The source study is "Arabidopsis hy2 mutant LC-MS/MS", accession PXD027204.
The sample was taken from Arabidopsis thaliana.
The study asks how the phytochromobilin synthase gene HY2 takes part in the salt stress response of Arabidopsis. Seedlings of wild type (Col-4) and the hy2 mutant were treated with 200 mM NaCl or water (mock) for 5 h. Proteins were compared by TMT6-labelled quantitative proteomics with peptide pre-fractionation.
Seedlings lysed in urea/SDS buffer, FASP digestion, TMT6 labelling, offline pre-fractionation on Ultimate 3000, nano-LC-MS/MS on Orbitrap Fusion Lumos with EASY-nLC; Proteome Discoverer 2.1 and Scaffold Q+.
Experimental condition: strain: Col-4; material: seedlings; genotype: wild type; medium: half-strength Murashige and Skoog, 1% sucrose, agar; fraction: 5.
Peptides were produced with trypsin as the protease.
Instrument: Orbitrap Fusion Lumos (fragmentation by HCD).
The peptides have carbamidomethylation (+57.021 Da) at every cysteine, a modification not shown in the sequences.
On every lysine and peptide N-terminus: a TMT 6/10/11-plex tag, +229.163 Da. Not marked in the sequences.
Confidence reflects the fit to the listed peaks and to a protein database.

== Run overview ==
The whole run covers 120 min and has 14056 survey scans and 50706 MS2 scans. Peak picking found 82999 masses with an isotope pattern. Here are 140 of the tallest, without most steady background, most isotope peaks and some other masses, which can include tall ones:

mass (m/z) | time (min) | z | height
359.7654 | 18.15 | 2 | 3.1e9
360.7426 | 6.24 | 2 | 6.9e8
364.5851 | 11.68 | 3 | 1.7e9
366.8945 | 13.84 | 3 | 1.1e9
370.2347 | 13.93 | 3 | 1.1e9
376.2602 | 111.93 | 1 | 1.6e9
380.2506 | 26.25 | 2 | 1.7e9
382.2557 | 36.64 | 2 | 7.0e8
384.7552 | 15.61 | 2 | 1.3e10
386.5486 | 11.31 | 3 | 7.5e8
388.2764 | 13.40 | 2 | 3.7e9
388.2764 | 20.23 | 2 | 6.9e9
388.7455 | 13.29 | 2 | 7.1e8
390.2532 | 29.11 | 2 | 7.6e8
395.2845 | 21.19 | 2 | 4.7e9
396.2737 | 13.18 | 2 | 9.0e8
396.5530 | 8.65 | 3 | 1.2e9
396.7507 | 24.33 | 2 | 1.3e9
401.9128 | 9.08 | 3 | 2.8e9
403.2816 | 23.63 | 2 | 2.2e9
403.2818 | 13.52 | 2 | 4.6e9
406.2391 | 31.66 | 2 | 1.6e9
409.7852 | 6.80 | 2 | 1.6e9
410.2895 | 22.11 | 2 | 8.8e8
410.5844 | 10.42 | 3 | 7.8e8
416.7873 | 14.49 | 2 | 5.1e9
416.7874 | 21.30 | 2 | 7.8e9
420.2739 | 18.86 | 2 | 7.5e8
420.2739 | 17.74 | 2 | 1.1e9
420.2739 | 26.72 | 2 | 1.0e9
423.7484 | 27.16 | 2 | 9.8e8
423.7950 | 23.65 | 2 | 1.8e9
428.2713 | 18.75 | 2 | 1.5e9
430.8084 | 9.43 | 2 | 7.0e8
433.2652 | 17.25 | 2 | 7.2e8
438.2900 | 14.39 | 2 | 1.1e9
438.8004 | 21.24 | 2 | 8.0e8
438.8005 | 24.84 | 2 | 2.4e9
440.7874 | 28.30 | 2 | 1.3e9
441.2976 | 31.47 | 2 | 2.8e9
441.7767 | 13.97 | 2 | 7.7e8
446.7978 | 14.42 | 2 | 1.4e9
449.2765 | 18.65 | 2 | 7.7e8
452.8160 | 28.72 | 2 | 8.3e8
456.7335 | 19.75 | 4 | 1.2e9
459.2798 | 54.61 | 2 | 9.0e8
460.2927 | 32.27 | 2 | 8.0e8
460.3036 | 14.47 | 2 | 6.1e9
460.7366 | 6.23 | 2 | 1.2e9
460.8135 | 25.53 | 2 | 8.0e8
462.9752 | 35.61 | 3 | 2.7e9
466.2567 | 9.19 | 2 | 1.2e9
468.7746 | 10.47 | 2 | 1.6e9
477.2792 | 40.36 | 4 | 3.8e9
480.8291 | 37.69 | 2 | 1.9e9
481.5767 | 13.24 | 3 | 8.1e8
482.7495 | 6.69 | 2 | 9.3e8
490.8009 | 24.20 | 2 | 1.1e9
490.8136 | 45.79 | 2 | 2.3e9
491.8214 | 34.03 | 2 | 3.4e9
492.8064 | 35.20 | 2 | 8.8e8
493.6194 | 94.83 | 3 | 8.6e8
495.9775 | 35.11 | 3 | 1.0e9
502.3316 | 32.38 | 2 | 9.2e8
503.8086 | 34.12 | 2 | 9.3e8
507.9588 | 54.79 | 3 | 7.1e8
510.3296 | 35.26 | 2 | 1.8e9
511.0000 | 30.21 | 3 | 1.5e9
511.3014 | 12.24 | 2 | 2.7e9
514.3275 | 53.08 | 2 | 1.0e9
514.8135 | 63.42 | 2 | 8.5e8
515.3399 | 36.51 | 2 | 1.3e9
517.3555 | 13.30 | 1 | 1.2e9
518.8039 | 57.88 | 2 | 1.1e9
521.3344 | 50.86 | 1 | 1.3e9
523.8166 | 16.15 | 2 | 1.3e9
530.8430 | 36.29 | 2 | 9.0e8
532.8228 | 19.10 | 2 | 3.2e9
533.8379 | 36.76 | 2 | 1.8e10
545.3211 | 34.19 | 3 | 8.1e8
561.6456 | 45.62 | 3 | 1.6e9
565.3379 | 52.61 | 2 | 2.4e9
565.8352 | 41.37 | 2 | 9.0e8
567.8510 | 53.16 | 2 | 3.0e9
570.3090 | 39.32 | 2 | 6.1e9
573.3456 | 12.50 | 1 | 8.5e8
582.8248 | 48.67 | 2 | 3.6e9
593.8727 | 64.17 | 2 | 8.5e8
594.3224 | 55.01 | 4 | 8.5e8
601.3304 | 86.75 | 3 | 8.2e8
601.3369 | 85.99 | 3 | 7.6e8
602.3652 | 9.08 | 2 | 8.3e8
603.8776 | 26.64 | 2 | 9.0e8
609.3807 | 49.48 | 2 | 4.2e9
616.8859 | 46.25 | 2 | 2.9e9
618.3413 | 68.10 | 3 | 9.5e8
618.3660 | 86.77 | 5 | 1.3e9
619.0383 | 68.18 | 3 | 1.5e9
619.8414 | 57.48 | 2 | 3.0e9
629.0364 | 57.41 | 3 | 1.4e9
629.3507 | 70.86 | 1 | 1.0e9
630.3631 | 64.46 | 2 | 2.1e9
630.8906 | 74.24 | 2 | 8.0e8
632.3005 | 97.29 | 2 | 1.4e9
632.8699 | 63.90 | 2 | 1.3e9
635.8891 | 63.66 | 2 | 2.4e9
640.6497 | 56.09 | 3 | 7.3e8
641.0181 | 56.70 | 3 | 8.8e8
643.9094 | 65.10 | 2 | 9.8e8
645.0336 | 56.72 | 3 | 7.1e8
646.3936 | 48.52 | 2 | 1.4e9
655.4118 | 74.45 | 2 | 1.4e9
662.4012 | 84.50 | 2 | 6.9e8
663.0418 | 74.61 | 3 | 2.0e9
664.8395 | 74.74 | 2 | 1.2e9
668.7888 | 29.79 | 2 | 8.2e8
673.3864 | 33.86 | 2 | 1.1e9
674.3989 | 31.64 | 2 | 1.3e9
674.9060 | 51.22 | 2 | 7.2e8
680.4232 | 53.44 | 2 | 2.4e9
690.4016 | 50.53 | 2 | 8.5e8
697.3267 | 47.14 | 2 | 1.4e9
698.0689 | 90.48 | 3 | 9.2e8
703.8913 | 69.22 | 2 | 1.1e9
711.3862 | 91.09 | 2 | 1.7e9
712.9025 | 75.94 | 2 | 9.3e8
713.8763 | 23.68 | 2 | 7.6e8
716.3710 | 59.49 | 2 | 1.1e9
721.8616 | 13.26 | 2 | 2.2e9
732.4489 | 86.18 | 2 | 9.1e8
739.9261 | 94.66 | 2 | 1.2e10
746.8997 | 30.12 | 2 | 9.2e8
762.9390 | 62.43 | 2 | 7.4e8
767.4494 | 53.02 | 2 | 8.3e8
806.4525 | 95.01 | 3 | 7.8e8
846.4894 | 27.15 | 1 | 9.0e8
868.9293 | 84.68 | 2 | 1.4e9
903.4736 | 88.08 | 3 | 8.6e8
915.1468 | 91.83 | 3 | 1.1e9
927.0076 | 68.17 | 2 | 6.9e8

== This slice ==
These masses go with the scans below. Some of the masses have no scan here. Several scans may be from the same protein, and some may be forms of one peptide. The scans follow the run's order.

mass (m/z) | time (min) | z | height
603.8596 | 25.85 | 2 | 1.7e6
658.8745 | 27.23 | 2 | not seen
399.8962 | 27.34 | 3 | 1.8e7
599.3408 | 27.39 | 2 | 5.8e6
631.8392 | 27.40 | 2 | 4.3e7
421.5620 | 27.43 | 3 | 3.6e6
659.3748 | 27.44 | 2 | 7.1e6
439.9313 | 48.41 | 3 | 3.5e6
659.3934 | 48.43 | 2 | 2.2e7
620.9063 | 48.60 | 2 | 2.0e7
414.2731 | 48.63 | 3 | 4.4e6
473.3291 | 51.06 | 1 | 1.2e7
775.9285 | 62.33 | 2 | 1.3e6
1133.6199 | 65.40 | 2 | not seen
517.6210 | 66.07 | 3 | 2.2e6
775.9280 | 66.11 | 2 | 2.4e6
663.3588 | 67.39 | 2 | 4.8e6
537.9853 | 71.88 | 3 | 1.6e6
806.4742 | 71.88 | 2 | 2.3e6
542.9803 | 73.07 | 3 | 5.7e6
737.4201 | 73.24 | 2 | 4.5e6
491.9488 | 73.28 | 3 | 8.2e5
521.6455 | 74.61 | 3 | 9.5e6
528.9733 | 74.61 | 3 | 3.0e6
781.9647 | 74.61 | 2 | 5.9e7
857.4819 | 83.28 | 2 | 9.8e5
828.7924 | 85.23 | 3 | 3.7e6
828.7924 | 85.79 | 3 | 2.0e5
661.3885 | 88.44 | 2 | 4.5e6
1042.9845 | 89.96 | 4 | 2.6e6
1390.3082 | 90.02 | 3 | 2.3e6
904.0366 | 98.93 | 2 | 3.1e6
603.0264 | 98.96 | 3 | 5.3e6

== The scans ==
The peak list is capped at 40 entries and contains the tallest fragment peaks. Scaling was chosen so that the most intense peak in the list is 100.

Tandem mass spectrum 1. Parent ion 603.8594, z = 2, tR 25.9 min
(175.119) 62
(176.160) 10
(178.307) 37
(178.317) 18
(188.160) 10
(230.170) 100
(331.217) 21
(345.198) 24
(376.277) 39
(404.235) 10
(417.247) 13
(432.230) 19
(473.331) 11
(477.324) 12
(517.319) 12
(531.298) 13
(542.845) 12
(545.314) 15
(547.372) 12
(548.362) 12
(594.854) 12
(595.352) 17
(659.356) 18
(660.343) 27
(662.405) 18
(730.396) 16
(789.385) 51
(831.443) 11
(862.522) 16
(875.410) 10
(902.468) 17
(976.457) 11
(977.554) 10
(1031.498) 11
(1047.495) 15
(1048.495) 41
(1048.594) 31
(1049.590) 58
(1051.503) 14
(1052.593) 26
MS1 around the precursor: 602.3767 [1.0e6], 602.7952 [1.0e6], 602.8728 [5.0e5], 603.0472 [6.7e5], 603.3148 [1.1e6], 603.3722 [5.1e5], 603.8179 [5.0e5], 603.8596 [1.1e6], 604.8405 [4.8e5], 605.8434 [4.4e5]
Peptide candidates:
1. DSINATK, probability 99%
Matched peaks:
whole tag	230.17
b1	345.20
y1	376.28
a2	404.24
b2	432.23
y2	477.32
a3	517.32
b3	545.31
y3	548.36
parent-18(2+)	594.85
parent-17(2+)	595.35
b4	659.36
y4	662.41
b5	730.40
b6	831.44
y6	862.52
Likely also present: TAEEELER (2+, m/z 603.32): y1 175.12, y3 417.25, b3 531.30, b4 660.34, b5 789.39, y7 875.41, b6 902.47

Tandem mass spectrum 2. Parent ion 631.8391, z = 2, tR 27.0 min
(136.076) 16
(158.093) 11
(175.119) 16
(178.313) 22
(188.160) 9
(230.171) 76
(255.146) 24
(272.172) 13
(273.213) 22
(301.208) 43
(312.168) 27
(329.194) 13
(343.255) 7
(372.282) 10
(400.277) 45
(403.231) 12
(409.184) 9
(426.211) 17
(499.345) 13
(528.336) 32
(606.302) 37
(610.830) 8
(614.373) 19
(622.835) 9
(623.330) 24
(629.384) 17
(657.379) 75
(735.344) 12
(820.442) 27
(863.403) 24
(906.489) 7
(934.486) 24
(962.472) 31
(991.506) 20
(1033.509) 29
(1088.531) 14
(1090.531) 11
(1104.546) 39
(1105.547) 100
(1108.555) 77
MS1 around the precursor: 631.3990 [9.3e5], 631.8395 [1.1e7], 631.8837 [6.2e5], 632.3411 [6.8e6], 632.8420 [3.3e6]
Peptide candidates:
1. AVQEYNGPR, probability 99%
Matched peaks:
immonium Y	136.08
y1-17	158.09
y1	175.12
whole tag	230.17
y2-17	255.15
y2	272.17
a1	273.21
b1	301.21
y3-17	312.17
y3	329.19
a2	372.28
b2	400.28
y4-17	426.21
b3	528.34
y5	606.30
parent-18(2+)	622.84
parent-17(2+)	623.33
a4	629.38
b4	657.38
y6	735.34
b5	820.44
y7	863.40
a6	906.49
b6	934.49
y8	962.47
b7	991.51

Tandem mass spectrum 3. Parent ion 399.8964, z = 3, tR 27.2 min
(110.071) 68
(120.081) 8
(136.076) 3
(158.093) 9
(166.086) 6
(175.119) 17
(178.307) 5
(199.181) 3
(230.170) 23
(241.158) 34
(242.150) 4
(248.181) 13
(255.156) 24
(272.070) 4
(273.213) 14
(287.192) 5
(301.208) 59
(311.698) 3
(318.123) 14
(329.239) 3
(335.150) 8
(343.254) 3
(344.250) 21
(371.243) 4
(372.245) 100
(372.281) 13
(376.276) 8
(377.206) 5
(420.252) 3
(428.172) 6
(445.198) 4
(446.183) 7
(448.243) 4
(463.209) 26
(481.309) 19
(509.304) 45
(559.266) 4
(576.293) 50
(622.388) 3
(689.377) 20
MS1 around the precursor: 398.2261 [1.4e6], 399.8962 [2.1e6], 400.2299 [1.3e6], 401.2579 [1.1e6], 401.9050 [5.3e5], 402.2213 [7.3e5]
Peptide candidates:
1. AAHLLQCR, probability 99%
Matched peaks:
immonium H	110.07
y1-17	158.09
y1	175.12
whole tag	230.17
internal-LQ	242.15
b3(2+)	255.16
a1	273.21
b1	301.21
b4(2+)	311.70
y2-17	318.12
y2	335.15
a2	344.25
b2	372.25
y3-18	445.20
y3-17	446.18
y3	463.21
a3	481.31
b3	509.30
y4-17	559.27
y4	576.29
b4	622.39
y5	689.38

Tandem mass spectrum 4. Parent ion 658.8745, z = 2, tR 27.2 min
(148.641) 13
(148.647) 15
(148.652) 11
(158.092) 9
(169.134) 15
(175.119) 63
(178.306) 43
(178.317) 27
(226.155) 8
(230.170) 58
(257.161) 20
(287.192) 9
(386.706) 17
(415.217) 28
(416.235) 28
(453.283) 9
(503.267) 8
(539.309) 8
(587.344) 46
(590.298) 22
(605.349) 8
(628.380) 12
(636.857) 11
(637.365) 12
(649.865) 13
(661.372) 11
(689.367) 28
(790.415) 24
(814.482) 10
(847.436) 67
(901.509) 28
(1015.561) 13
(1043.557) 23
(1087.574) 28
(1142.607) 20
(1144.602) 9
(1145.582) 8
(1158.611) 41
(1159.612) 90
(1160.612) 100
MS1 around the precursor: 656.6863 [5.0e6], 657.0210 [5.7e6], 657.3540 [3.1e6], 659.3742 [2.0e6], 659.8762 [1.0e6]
Peptide candidates:
1. GESSVTGPVVR, probability 99%
Matched peaks:
y1-17	158.09
y1	175.12
whole tag	230.17
y2-17	257.16
b1	287.19
b2	416.24
y4-17	453.28
b3	503.27
b4	590.30
y6	628.38
parent-18(2+)	649.87
a5	661.37
b5	689.37
b6	790.42
y8	814.48
b7	847.44
y9	901.51
a9	1015.56
b9	1043.56

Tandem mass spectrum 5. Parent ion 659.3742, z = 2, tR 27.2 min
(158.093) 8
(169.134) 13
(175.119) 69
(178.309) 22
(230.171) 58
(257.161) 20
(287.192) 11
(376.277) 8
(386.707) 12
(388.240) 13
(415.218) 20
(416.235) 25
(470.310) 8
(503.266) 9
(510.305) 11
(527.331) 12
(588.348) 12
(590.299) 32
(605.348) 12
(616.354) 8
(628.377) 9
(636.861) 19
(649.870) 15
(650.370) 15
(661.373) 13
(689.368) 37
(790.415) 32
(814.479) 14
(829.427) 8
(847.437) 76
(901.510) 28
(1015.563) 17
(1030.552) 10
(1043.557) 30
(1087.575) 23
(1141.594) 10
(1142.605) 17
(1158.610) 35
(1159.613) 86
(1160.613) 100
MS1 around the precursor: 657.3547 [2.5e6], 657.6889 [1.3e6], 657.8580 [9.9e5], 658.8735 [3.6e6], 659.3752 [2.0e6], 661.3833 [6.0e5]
Peptide candidates:
1. GESSVTGPVVR selected as M+1, probability 99%
Matched peaks:
y1-17	158.09
y1	175.12
whole tag	230.17
y2-17	257.16
b1	287.19
a2	388.24
b2	416.24
y4	470.31
b3	503.27
y5-17	510.31
y5	527.33
b4	590.30
y6	628.38
parent-18(2+)	649.87
parent-18(2+)+i	650.37
a5	661.37
b5	689.37
b6	790.42
y8	814.48
b7-18	829.43
b7	847.44
y9	901.51
a9	1015.56
y10	1030.55
b9	1043.56

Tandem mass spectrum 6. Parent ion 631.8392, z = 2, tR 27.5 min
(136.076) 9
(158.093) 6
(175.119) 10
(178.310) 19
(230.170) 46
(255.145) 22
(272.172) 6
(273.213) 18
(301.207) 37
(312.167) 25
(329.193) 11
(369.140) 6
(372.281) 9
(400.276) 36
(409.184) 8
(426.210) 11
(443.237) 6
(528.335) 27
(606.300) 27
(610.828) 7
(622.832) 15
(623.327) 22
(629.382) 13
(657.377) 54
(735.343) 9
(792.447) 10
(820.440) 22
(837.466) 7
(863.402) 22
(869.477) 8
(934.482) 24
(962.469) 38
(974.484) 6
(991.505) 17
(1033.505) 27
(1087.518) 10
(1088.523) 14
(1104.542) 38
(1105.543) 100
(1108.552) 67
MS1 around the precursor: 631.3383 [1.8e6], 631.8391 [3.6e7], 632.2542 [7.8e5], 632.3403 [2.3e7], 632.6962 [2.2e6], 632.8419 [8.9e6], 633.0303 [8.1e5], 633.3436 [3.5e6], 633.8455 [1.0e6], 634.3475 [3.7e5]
The same precursor as scan 2. Shared peaks include scan 2's b7, y1, y2, y3, y5, y6, y7 and y8.
Peptide candidates:
1. AVQEYNGPR, probability 99%
Matched peaks:
immonium Y	136.08
y1-17	158.09
y1	175.12
whole tag	230.17
y2-17	255.15
y2	272.17
a1	273.21
b1	301.21
y3-17	312.17
y3	329.19
a2	372.28
b2	400.28
y4-17	426.21
y4	443.24
b3	528.34
y5	606.30
parent-18(2+)	622.83
parent-17(2+)	623.33
a4	629.38
b4	657.38
y6	735.34
a5	792.45
b5	820.44
y7	863.40
b6	934.48
y8	962.47
b7-17	974.48
b7	991.51

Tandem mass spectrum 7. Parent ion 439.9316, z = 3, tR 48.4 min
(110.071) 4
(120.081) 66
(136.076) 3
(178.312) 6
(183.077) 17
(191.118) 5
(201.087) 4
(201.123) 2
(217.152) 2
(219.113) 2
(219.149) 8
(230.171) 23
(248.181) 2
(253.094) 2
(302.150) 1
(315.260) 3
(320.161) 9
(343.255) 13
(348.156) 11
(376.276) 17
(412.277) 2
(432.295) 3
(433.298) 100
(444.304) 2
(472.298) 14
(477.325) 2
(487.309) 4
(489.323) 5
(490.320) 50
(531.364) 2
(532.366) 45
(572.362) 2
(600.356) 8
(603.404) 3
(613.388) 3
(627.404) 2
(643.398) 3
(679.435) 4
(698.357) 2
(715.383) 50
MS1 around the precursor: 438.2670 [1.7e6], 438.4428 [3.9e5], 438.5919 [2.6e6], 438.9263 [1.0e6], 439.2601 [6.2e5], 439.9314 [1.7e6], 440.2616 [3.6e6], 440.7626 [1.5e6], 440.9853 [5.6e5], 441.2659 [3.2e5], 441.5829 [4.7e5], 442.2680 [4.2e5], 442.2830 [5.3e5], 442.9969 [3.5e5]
Peptide candidates:
1. LEQDIGGK, probability 99%
Matched peaks:
y2(2+)	217.15
whole tag	230.17
a1	315.26
b1	343.26
y1	376.28
y2	433.30
a2	444.30
b2	472.30
y3	490.32
a3	572.36
b3	600.36
y4	603.40
b4-17	698.36
b4	715.38

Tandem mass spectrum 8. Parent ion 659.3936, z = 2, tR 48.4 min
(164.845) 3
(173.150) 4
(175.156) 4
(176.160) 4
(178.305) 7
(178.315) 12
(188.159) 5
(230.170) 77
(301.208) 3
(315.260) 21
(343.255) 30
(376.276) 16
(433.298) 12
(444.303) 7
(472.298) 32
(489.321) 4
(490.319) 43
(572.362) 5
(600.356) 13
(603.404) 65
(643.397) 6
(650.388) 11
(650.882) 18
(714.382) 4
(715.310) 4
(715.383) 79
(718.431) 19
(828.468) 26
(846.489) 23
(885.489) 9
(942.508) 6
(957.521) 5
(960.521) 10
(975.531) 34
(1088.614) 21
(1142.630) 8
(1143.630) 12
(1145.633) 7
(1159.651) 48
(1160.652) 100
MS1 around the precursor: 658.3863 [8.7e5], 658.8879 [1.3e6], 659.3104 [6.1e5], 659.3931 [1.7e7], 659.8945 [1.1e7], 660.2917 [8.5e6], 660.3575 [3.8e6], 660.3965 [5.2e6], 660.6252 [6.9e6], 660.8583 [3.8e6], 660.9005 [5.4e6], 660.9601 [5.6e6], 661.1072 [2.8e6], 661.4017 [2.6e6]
Same neutral mass as scan 7, in a different charge state and at about the same time. The peaks in common include scan 7's b1, b2, b3, b4, y1, y2, y3 and y4.
Peptide candidates:
1. LEQDIGGK, probability 99%
Matched peaks:
whole tag	230.17
a1	315.26
b1	343.26
y1	376.28
y2	433.30
a2	444.30
b2	472.30
y3	490.32
a3	572.36
b3	600.36
y4	603.40
parent-18(2+)	650.39
parent-17(2+)	650.88
b4	715.38
y5	718.43
b5	828.47
y6	846.49
b6	885.49
b7	942.51
y7-18	957.52
y7	975.53

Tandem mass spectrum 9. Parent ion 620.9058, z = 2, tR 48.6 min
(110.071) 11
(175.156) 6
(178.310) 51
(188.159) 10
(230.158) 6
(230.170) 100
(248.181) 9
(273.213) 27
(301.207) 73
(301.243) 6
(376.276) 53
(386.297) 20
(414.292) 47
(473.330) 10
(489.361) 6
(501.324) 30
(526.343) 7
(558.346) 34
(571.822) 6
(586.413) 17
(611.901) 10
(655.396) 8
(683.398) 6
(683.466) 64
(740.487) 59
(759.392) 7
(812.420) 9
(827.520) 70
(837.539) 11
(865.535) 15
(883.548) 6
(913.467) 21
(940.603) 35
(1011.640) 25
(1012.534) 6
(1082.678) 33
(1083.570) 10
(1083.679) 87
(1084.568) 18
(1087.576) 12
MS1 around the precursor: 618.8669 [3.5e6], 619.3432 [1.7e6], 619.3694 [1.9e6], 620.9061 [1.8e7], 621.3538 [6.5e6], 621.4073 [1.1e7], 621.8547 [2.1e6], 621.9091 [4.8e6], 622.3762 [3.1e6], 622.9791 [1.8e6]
Peptide candidates:
1. AISGPPLK, probability 99%
Matched peaks:
whole tag	230.17
a1	273.21
b1	301.21
y1	376.28
a2	386.30
b2	414.29
a3	473.33
y2	489.36
b3	501.32
b4	558.35
y3	586.41
parent-18(2+)	611.90
b5	655.40
y4	683.47
y5	740.49
y6	827.52
a7	837.54
b7	865.54
y7	940.60

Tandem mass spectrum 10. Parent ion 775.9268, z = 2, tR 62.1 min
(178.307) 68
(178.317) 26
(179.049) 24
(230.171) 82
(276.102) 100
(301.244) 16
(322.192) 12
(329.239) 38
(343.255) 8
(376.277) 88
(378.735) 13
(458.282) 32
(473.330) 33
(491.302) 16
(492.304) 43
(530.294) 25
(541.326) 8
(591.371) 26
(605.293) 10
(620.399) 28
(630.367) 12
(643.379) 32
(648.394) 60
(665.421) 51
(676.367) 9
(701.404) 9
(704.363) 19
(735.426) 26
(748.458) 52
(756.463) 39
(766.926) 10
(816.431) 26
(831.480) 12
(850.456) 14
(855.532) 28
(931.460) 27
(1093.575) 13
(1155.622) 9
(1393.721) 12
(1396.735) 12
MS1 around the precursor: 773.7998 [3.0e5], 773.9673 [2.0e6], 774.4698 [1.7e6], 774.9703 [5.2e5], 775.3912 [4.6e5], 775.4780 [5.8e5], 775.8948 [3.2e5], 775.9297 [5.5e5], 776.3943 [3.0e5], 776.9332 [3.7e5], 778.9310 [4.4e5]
Peptide candidates:
1. LDATAN[Deamidated]DFPK, probability 99%
Matched peaks:
whole tag	230.17
b1	343.26
y1	376.28
b2	458.28
y2	473.33
y3	620.40
b4	630.37
b5	701.40
y4	735.43
parent-18(2+)	766.93
b6	816.43
y5	850.46
b7	931.46
y8	1093.58

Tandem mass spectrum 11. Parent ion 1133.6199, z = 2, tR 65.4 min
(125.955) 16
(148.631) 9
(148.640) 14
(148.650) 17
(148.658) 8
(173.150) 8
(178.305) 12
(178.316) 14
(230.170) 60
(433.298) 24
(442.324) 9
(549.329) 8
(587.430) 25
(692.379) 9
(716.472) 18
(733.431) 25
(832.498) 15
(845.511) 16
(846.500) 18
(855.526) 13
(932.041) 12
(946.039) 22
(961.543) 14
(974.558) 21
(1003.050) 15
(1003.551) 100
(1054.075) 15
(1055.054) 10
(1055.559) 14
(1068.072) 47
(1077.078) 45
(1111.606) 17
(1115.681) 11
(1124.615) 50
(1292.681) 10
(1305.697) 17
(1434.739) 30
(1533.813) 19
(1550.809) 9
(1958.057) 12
Peptide candidates:
1. KEEETTEEVKDEL, probability 99%
Matched peaks:
whole tag	230.17
b1	587.43
b2	716.47
y4	733.43
y5	832.50
b3	845.51
b10(2+)	946.04
y6	961.54
b4	974.56
b11(2+)	1003.55
b12(2+)	1068.07
parent-18(2+)	1124.62
y9	1292.68
b7	1305.70
b8	1434.74
b9	1533.81

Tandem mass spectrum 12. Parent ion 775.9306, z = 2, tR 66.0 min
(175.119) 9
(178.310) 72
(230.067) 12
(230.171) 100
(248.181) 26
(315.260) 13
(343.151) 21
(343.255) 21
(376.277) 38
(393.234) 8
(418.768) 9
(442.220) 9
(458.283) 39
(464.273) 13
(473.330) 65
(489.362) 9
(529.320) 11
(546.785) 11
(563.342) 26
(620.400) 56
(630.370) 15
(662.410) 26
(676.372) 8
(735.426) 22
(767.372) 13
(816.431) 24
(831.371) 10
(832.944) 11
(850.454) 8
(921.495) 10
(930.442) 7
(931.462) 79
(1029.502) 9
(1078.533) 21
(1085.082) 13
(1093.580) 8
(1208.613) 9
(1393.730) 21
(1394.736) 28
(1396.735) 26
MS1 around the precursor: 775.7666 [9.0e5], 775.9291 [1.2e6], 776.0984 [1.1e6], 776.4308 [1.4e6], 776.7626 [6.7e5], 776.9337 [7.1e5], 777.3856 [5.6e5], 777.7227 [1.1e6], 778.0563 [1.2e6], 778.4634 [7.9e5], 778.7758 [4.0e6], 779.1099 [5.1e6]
The same precursor as scan 10, but 4 min later. The peaks in common include that scan's b6, b7, y1, y2, y3, y4, y5 and y8.
Peptide candidates:
1. LDATAN[Deamidated]DFPK, probability 99%
Matched peaks:
whole tag	230.17
a1	315.26
b1	343.26
y1	376.28
b2	458.28
y2	473.33
b3	529.32
y3	620.40
b4	630.37
y4	735.43
b6	816.43
y5	850.45
y6	921.50
b7	931.46
b8	1078.53
y8	1093.58
y9	1208.61

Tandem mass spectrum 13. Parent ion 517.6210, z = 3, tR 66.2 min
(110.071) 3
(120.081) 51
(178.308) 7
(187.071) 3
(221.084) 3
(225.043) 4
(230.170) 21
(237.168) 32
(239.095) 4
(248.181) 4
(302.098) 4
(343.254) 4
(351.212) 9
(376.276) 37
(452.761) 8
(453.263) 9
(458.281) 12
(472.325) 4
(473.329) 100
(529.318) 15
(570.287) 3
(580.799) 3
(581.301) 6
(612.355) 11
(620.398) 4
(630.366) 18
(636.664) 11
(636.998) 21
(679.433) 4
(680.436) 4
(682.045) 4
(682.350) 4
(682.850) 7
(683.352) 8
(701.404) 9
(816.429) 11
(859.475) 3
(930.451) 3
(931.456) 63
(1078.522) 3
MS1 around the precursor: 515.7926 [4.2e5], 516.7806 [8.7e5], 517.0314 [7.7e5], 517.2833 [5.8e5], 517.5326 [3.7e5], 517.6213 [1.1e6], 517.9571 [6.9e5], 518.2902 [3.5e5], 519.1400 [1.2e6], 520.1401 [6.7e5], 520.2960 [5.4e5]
Same neutral mass as scan 10, at another charge, but 4 min later. The peaks in common include that scan's b2, b4, b5, b6, b7, y1, y2 and y3.
Peptide candidates:
1. LDATAN[Deamidated]DFPK, probability 99%
Matched peaks:
immonium F	120.08
internal-DA	187.07
whole tag	230.17
y2(2+)	237.17
internal-AN[Deamidated]D	302.10
b1	343.25
y1	376.28
b2	458.28
y2	473.33
b3	529.32
b4-18	612.36
y3	620.40
b4	630.37
b5	701.40
b6	816.43
b7	931.46
b8	1078.52

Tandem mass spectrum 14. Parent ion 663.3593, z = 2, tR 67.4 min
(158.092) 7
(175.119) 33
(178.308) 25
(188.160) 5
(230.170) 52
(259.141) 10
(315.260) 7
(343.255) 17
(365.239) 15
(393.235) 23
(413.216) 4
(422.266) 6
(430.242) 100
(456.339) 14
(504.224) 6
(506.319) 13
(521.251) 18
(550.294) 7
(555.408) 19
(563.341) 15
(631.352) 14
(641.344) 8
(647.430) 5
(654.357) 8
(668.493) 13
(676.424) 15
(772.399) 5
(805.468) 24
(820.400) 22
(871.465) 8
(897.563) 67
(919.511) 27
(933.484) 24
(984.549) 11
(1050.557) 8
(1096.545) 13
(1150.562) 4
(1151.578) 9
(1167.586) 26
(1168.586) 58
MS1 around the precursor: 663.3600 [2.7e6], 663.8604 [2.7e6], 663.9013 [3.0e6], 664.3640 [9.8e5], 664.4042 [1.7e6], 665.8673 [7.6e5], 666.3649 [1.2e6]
Peptide candidates:
1. YLGLENMTR, probability 99%
Matched peaks:
y1-17	158.09
y1	175.12
whole tag	230.17
y2-17	259.14
a1	365.24
b1	393.24
y4-17	504.22
b2	506.32
y4	521.25
b3	563.34
parent-18(2+)	654.36
b4	676.42
b5	805.47
y7	820.40
b6	919.51
y8	933.48
b7	1050.56
Likely also present: LIVLNDPTGR (2+, m/z 663.90): y4 430.24, b2 456.34, b3 555.41, b4 668.49, y7 772.40, y8 871.47, b6 897.56, y9 984.55

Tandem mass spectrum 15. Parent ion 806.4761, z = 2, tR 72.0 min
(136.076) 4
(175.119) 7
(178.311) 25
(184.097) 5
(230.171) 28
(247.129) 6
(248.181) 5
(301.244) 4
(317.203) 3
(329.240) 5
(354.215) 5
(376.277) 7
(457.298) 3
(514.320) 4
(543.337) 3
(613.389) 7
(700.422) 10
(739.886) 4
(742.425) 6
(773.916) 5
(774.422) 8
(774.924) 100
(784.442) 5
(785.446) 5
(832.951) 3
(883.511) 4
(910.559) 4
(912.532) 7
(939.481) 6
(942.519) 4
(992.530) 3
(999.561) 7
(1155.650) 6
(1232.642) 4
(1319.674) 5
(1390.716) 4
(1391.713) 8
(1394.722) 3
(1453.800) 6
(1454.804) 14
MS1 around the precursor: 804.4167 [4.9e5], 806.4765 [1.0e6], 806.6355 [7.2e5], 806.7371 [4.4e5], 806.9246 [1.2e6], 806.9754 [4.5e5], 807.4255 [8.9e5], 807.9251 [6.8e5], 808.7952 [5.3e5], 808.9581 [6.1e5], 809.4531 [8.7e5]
Peptide candidates:
1. GGLGVSPILGNVGSR, probability 90%
Matched peaks:
y1	175.12
whole tag	230.17
b3	457.30
b4	514.32
b5	613.39
b6	700.42
b8	910.56
y9	912.53
y10	999.56
y12	1155.65

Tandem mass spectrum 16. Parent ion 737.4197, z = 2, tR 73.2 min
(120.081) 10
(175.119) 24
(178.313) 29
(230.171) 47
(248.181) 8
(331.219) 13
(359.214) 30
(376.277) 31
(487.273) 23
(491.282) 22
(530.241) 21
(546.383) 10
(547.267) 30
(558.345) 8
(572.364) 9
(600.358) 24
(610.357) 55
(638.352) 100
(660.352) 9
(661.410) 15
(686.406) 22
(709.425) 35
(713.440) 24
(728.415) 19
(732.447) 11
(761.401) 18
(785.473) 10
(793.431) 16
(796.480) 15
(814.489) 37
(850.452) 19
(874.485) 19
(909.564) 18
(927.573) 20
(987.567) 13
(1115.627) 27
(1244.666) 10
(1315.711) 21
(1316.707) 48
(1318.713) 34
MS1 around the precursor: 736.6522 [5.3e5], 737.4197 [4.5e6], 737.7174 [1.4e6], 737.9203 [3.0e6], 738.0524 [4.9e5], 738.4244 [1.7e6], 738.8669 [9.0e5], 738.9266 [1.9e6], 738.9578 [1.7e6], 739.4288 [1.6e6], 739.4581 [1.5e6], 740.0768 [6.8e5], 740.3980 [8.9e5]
Peptide candidates:
1. EQLITIPMGSR, probability 99%
Matched peaks:
y1	175.12
whole tag	230.17
a1	331.22
b1	359.21
b2	487.27
y5-17	530.24
y5	547.27
a3	572.36
b3	600.36
y6	660.35
b4	713.44
parent-18(2+)	728.42
y7	761.40
b5-18	796.48
b5	814.49
y8	874.49
b6-18	909.56
b6	927.57
y9	987.57
y10	1115.63

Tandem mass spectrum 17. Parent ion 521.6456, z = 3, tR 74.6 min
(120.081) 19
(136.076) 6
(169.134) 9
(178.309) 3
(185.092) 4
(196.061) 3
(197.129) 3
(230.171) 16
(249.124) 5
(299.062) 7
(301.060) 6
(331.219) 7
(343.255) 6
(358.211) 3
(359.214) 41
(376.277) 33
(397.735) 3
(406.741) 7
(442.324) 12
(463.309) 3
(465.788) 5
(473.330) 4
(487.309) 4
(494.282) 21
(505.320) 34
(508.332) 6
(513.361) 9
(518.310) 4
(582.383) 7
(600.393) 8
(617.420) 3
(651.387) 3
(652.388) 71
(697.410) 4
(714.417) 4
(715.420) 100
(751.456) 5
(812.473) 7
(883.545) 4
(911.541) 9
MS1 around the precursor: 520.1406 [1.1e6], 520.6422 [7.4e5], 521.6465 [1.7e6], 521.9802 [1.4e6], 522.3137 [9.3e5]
Peptide candidates:
1. LVASDPVFEK, probability 99%
Matched peaks:
immonium F	120.08
internal-PV-28	169.13
internal-PV	197.13
whole tag	230.17
b1	343.26
y1	376.28
b2	442.32
y2-18	487.31
y2	505.32
b3	513.36
b4-18	582.38
b4	600.39
y3	652.39
b5-18	697.41
b5	715.42
y4	751.46
b6	812.47
a7	883.55
b7	911.54

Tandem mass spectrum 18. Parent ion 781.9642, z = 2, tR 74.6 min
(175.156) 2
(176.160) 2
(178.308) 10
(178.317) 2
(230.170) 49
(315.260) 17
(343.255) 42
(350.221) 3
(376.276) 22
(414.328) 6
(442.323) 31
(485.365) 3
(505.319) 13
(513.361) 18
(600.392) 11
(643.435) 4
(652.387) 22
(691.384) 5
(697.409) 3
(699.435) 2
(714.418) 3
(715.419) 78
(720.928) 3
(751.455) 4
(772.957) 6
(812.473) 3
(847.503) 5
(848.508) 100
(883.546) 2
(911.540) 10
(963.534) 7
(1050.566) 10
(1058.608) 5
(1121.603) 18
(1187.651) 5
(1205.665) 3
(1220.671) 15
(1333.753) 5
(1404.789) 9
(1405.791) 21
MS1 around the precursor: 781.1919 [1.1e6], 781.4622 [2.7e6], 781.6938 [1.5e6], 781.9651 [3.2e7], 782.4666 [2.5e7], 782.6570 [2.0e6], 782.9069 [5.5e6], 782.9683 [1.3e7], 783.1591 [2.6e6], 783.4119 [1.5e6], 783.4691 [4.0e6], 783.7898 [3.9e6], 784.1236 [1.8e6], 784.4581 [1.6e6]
The same neutral mass as scan 17, at another charge and at about the same time. The peaks in common include scan 17's b4, b5, b6, b7, y1, y2, y3 and y4.
Peptide candidates:
1. LVASDPVFEK, probability 99%
Matched peaks:
whole tag	230.17
a1	315.26
b1	343.26
y1	376.28
a2	414.33
b2	442.32
a3	485.37
y2	505.32
b3	513.36
b4	600.39
y3	652.39
b5-18	697.41
b5	715.42
y4	751.46
parent-18(2+)	772.96
b6	812.47
y5	848.51
a7	883.55
b7	911.54
y6	963.53
y7	1050.57
b8	1058.61
y8	1121.60
b9	1187.65
y9	1220.67

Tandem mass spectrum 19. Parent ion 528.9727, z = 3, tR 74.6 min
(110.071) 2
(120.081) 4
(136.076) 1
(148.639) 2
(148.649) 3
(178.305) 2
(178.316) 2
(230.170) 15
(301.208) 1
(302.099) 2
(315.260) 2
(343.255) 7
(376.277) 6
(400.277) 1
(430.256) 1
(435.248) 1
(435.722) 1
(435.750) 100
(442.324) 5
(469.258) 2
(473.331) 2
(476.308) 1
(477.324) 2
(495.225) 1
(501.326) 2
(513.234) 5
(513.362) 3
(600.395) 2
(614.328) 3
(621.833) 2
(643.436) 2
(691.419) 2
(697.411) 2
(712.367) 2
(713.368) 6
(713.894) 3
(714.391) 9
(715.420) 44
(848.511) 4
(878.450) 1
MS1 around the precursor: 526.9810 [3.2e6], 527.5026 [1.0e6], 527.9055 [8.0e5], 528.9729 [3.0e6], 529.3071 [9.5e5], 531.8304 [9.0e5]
Compared with scan 17, the neutral mass is about 21.98 Da heavier. The peaks in common include scan 17's b1, b2, b3, b4, b5 and y1.
Peptide candidates:
1. LVASDPVFEK with a sodium ion in place of a proton (+21.982 Da) (unlocalised), probability 90%
Matched peaks:
immonium F	120.08
whole tag	230.17
a1	315.26
b1	343.26
y1	376.28
y5(2+)	435.75
b2	442.32
internal-PVFE[Cation:Na]	495.23
b3	513.36
b4	600.40
y9(2+)	621.83
b5-18	697.41
b5	715.42

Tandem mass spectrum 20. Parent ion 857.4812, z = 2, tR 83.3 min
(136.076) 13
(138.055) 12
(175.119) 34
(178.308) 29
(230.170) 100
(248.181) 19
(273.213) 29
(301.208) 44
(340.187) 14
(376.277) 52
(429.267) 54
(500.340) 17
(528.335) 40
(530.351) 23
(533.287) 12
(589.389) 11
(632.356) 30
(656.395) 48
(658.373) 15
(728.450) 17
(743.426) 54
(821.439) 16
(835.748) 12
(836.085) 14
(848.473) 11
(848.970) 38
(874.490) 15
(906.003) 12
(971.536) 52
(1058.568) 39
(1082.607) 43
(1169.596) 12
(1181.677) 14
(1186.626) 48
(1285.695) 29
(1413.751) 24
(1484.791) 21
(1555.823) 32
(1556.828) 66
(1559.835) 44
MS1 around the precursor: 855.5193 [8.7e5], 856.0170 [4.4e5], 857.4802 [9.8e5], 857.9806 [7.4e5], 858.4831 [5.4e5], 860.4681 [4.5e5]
Peptide candidates:
1. AQVQSPLEVMNIR, probability 99%
Matched peaks:
y1	175.12
whole tag	230.17
a1	273.21
b1	301.21
internal-PLE	340.19
b2	429.27
a3	500.34
b3	528.34
y4	533.29
y5	632.36
b4	656.40
b5	743.43
parent-18(2+)	848.47
parent-17(2+)	848.97
y7	874.49
y8	971.54
y9	1058.57
b8	1082.61
y10-17	1169.60
b9	1181.68
y10	1186.63
y11	1285.70
y12	1413.75

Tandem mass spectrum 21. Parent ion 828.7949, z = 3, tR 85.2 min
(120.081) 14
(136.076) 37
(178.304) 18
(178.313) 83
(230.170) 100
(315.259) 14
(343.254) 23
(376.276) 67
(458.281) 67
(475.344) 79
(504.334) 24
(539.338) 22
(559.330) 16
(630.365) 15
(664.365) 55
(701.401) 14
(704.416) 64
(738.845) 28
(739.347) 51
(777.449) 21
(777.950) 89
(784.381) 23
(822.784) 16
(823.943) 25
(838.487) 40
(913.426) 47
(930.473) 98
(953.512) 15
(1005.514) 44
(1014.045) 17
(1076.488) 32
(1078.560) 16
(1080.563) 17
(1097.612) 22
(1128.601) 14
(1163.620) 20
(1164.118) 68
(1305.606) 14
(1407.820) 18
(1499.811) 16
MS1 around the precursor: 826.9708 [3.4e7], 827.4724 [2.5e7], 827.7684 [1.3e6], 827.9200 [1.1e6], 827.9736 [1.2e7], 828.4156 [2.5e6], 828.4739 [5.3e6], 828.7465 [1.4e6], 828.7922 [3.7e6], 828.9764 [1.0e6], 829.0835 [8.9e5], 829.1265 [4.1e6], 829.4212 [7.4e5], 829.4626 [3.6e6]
Against scan 12, the neutral mass is about 933.52 Da heavier. Recurring here: scan 12's b1, b2, b4 and y1.
Peptide candidates:
1. LDATANDFPKDTFDVK, probability 98%
Matched peaks:
immonium F	120.08
whole tag	230.17
a1	315.26
b1	343.25
y1	376.28
b2	458.28
y2	475.34
b4	630.37
b5	701.40
y8(2+)	704.42
y9(2+)	777.95
parent-18(3+)	822.78
b11(2+)	823.94
y5	838.49
b7	930.47
y6	953.51
b14(2+)	1005.51
y14(2+)	1014.05
y8	1407.82

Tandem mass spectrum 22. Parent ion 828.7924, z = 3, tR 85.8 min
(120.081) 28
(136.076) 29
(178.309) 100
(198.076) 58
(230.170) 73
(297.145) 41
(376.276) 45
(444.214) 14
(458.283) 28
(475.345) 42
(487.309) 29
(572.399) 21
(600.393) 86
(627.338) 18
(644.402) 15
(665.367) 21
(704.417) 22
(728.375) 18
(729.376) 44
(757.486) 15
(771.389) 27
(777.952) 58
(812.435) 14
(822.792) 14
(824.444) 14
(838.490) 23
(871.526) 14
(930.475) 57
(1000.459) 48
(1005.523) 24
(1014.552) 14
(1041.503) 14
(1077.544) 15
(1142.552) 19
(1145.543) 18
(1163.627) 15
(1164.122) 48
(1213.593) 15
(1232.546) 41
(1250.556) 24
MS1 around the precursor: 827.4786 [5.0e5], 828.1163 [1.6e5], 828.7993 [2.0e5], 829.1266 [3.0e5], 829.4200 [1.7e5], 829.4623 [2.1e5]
Same precursor as scan 21. Recurring here: that scan's b2, b7, b14(2+), y1, y2, y5, y8(2+) and y9(2+).
Peptide candidates:
1. LDATANDFPKDTFDVK, probability 90%
Matched peaks:
immonium F	120.08
whole tag	230.17
y1	376.28
b2	458.28
y2	475.35
y8(2+)	704.42
y9(2+)	777.95
parent-18(3+)	822.79
y5	838.49
b7	930.48
b14(2+)	1005.52
b8	1077.54

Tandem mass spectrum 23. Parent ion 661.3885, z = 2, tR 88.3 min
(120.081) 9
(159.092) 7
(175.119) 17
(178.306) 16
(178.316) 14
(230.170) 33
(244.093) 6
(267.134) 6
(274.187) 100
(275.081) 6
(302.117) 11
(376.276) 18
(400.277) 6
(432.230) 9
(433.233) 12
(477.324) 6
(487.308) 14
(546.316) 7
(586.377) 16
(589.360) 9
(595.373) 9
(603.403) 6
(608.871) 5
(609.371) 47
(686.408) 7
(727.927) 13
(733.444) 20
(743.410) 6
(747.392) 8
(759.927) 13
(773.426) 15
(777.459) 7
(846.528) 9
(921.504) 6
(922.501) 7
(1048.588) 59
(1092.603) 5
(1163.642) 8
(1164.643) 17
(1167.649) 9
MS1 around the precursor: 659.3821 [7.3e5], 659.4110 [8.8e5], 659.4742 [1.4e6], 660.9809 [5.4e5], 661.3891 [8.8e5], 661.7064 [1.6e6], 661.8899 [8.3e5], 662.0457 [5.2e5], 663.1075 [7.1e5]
Peptide candidates:
1. GLSVFISDVR, probability 99%
Matched peaks:
immonium F	120.08
y1	175.12
whole tag	230.17
y2	274.19
b2	400.28
b3	487.31
b4	586.38
b5	733.44
b6	846.53
y8	922.50
b8	1048.59

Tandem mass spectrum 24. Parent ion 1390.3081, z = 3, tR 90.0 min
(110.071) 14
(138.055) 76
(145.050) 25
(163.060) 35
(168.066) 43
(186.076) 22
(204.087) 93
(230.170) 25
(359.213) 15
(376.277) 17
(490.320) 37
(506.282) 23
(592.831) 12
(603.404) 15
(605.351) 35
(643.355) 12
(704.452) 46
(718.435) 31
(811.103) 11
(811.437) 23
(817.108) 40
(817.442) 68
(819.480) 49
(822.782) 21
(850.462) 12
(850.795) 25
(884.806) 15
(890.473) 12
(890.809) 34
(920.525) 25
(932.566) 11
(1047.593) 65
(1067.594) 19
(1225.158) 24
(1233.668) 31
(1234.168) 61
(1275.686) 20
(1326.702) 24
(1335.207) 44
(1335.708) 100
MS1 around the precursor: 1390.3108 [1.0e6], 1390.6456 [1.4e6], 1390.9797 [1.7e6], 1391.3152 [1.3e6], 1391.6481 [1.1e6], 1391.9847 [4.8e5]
Peptide candidates:
1. EFVLTLDHTN[Glycan:HexNAc2Hex8]FTDTINK, probability 90%
Matched peaks:
immonium H	110.07
oxonium HexNAc fragment	138.06
oxonium HexNAc-2H2O	168.07
oxonium HexNAc-H2O	186.08
oxonium HexNAc	204.09
whole tag	230.17
b1	359.21
y1	376.28
y2	490.32
b2	506.28
b8(2+)	592.83
y3	603.40
b3	605.35
b9(2+)	643.36
y4	704.45
b4	718.44
b5	819.48
Y0(3+)	822.78
Y1(3+)	890.47
Y1(3+)+i	890.81
y6	920.53
b6	932.57
b7	1047.59
y7	1067.59
Y0(2+)	1233.67
Y0(2+)+i	1234.17
Y1(2+)	1335.21
Y1(2+)+i	1335.71

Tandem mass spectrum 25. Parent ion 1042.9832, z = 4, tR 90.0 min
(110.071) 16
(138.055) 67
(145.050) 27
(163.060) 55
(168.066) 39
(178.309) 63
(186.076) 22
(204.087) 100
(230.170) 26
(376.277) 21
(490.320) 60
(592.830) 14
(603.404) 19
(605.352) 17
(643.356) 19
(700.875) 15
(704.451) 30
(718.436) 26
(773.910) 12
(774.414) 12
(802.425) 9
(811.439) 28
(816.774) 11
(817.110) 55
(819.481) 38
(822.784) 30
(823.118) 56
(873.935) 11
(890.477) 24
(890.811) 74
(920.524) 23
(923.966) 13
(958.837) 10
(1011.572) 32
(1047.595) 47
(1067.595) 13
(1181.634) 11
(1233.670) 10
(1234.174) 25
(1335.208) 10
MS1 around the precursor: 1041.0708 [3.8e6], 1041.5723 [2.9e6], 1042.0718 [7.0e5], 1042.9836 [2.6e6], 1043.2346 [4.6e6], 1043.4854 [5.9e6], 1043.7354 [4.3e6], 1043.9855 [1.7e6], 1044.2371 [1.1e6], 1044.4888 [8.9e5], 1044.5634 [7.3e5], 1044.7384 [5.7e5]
Peptide candidates:
1. EFVLTLDHTN[Glycan:HexNAc2Hex8]FTDTINK, probability 90%
Matched peaks:
immonium H	110.07
oxonium HexNAc fragment	138.06
oxonium HexNAc-2H2O	168.07
oxonium HexNAc-H2O	186.08
oxonium HexNAc	204.09
whole tag	230.17
y1	376.28
y2	490.32
b8(2+)	592.83
y3	603.40
b3	605.35
b9(2+)	643.36
y4	704.45
b4	718.44
b11(2+)	773.91
b11(2+)+i	774.41
b5	819.48
Y0(3+)	822.78
Y0(3+)+i	823.12
Y1(3+)	890.48
Y1(3+)+i	890.81
y6	920.52
b14-17(2+)	923.97
b7	1047.60
y7	1067.60
y8	1181.63
Y0(2+)	1233.67
Y0(2+)+i	1234.17
Y1(2+)	1335.21

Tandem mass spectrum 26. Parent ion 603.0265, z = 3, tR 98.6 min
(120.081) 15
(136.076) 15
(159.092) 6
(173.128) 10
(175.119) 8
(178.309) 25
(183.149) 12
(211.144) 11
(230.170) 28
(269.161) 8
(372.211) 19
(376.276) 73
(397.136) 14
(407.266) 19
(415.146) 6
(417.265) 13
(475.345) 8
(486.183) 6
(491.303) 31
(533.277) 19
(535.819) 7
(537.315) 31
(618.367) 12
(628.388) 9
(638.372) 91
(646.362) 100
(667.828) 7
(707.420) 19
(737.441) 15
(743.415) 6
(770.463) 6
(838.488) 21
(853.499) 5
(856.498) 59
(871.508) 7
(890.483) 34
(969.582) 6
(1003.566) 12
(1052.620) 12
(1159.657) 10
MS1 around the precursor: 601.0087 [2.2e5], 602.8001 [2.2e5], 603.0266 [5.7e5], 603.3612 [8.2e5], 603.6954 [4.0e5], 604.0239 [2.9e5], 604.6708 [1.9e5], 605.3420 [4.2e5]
Peptide candidates:
1. ESSIPLITVFDK, probability 99%
Matched peaks:
immonium F	120.08
internal-IP-28	183.15
internal-IP	211.14
whole tag	230.17
y1	376.28
y2	491.30
b3	533.28
a4	618.37
y3	638.37
b4	646.36
y4	737.44
b5	743.42
y5	838.49
b6	856.50
b7	969.58
b8-18	1052.62

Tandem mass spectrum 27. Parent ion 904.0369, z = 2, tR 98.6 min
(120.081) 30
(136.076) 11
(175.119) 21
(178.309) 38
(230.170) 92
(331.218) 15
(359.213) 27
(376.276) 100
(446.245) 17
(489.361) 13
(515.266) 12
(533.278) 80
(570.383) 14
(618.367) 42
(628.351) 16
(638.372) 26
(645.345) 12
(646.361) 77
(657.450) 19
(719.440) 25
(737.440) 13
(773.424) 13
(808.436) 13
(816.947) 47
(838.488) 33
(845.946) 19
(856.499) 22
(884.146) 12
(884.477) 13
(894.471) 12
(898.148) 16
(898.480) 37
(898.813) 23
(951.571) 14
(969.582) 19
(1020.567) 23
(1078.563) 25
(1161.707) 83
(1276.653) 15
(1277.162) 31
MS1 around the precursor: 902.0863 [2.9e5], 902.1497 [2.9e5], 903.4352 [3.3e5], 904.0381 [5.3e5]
Same neutral mass as scan 26, at another charge and at about the same time. Shared peaks include scan 26's b3, b4, b6, b7, y1, y3, y4 and y5.
Peptide candidates:
1. ESSIPLITVFDK, probability 99%
Matched peaks:
immonium F	120.08
whole tag	230.17
a1	331.22
b1	359.21
y1	376.28
b2	446.25
b3-18	515.27
b3	533.28
a4	618.37
b4-18	628.35
y3	638.37
b4	646.36
y4	737.44
y5	838.49
b6	856.50
y6	951.57
b7	969.58
y8	1161.71

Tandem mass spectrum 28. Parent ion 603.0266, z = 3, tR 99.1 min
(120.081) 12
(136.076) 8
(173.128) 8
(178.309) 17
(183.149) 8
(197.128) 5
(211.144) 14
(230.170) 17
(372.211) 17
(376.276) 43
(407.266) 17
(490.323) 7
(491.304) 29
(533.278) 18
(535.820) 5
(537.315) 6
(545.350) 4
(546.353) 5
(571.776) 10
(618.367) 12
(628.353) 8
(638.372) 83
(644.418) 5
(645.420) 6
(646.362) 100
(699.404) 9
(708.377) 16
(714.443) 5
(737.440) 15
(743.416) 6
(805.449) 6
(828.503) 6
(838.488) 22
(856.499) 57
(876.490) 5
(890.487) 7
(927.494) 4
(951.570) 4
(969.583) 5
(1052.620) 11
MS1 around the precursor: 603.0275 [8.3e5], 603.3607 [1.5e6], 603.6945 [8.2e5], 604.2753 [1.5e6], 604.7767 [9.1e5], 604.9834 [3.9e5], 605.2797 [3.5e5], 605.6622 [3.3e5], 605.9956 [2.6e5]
The same precursor as scan 26. Shared peaks include that scan's b5, b6, b7, y1, y2, y3, y4 and y5.
Peptide candidates:
1. ESSIPLITVFDK, probability 99%
Matched peaks:
immonium F	120.08
internal-IP-28	183.15
internal-IP	211.14
whole tag	230.17
y1	376.28
y2	491.30
b3	533.28
a4	618.37
b4-18	628.35
y3	638.37
b4	646.36
y4	737.44
b5	743.42
a6	828.50
y5	838.49
b6	856.50
y6	951.57
b7	969.58
b8-18	1052.62

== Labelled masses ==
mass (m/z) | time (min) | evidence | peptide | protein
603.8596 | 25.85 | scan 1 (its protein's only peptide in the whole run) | DSINATK | ICU11 (rests on one peptide)
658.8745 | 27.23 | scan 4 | GESSVTGPVVR | PDIL1-1
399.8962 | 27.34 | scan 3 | AAHLLQCR | ACX1
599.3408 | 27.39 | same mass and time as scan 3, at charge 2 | AAHLLQCR | ACX1
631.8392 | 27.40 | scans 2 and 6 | AVQEYNGPR | PDIL1-1
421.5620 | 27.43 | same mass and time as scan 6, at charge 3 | AVQEYNGPR | PDIL1-1
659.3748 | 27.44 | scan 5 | GESSVTGPVVR selected as M+1 | PDIL1-1
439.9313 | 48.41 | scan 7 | LEQDIGGK | ACX1
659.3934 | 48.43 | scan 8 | LEQDIGGK | ACX1
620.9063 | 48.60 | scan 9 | AISGPPLK | ALPHAC-AD (or a close relative)
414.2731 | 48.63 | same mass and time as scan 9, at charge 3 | AISGPPLK | ALPHAC-AD (or a close relative)
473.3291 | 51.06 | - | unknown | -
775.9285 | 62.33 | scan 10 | LDATAN[Deamidated]DFPK | PDIL1-1
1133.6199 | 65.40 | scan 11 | KEEETTEEVKDEL | PDIL1-1
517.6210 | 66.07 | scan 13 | LDATAN[Deamidated]DFPK | PDIL1-1
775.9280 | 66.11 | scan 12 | LDATAN[Deamidated]DFPK | PDIL1-1
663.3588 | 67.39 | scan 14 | YLGLENMTR | ALPHAC-AD (or a close relative)
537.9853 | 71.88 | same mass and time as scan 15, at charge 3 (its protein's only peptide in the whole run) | GGLGVSPILGNVGSR | NOT2/NOT3/NOT5 C-terminal domain-containing protein (A0A654EIE3) (rests on one peptide)
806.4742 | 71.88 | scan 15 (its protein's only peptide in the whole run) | GGLGVSPILGNVGSR | NOT2/NOT3/NOT5 C-terminal domain-containing protein (A0A654EIE3) (rests on one peptide)
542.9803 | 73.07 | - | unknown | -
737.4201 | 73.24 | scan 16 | EQLITIPMGSR | ALPHAC-AD
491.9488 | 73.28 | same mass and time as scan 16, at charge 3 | EQLITIPMGSR | ALPHAC-AD
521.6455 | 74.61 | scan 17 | LVASDPVFEK | ACX1
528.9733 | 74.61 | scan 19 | LVASDPVFEK plus a sodium ion in place of a proton (+21.982 Da), site not determined | ACX1
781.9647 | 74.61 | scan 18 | LVASDPVFEK | ACX1
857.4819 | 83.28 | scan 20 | AQVQSPLEVMNIR | ALPHAC-AD (or a close relative)
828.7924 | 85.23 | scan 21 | LDATANDFPKDTFDVK | PDIL1-1
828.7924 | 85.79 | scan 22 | LDATANDFPKDTFDVK | PDIL1-1
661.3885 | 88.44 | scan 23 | GLSVFISDVR | ALPHAC-AD (or a close relative)
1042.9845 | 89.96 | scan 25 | EFVLTLDHTN[Glycan:HexNAc2Hex8]FTDTINK | PDIL1-1
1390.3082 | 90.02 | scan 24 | EFVLTLDHTN[Glycan:HexNAc2Hex8]FTDTINK | PDIL1-1
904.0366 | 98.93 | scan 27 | ESSIPLITVFDK | PDIL1-1
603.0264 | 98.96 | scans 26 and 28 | ESSIPLITVFDK | PDIL1-1

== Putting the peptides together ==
- Scans 2, 4, 5, 6, 10, 11, 12, 13, 21, 22, 24, 25, 26, 27 and 28: 7 peptides of Protein disulfide isomerase-like 1-1 (PDIL1-1, Q9XI01). These scans cover residues 30-46, 119-127, 204-214, 240-251, 432-447 and 489-501 of its 501 residues.
- Scans 3, 7, 8, 17, 18 and 19: 3 peptides of Peroxisomal acyl-coenzyme A oxidase 1 (ACX1, O65202). These scans cover residues 41-50, 461-468 and 539-546 of its 664 residues.
- Scans 9, 14, 16, 20 and 23: 5 peptides of AP-2 complex subunit alpha-2 (ALPHAC-AD, Q8LPK4). These scans cover residues 6-15, 337-345, 812-824, 873-880 and 969-979 of its 1013 residues. 4 of the peptides could also come from a close relative.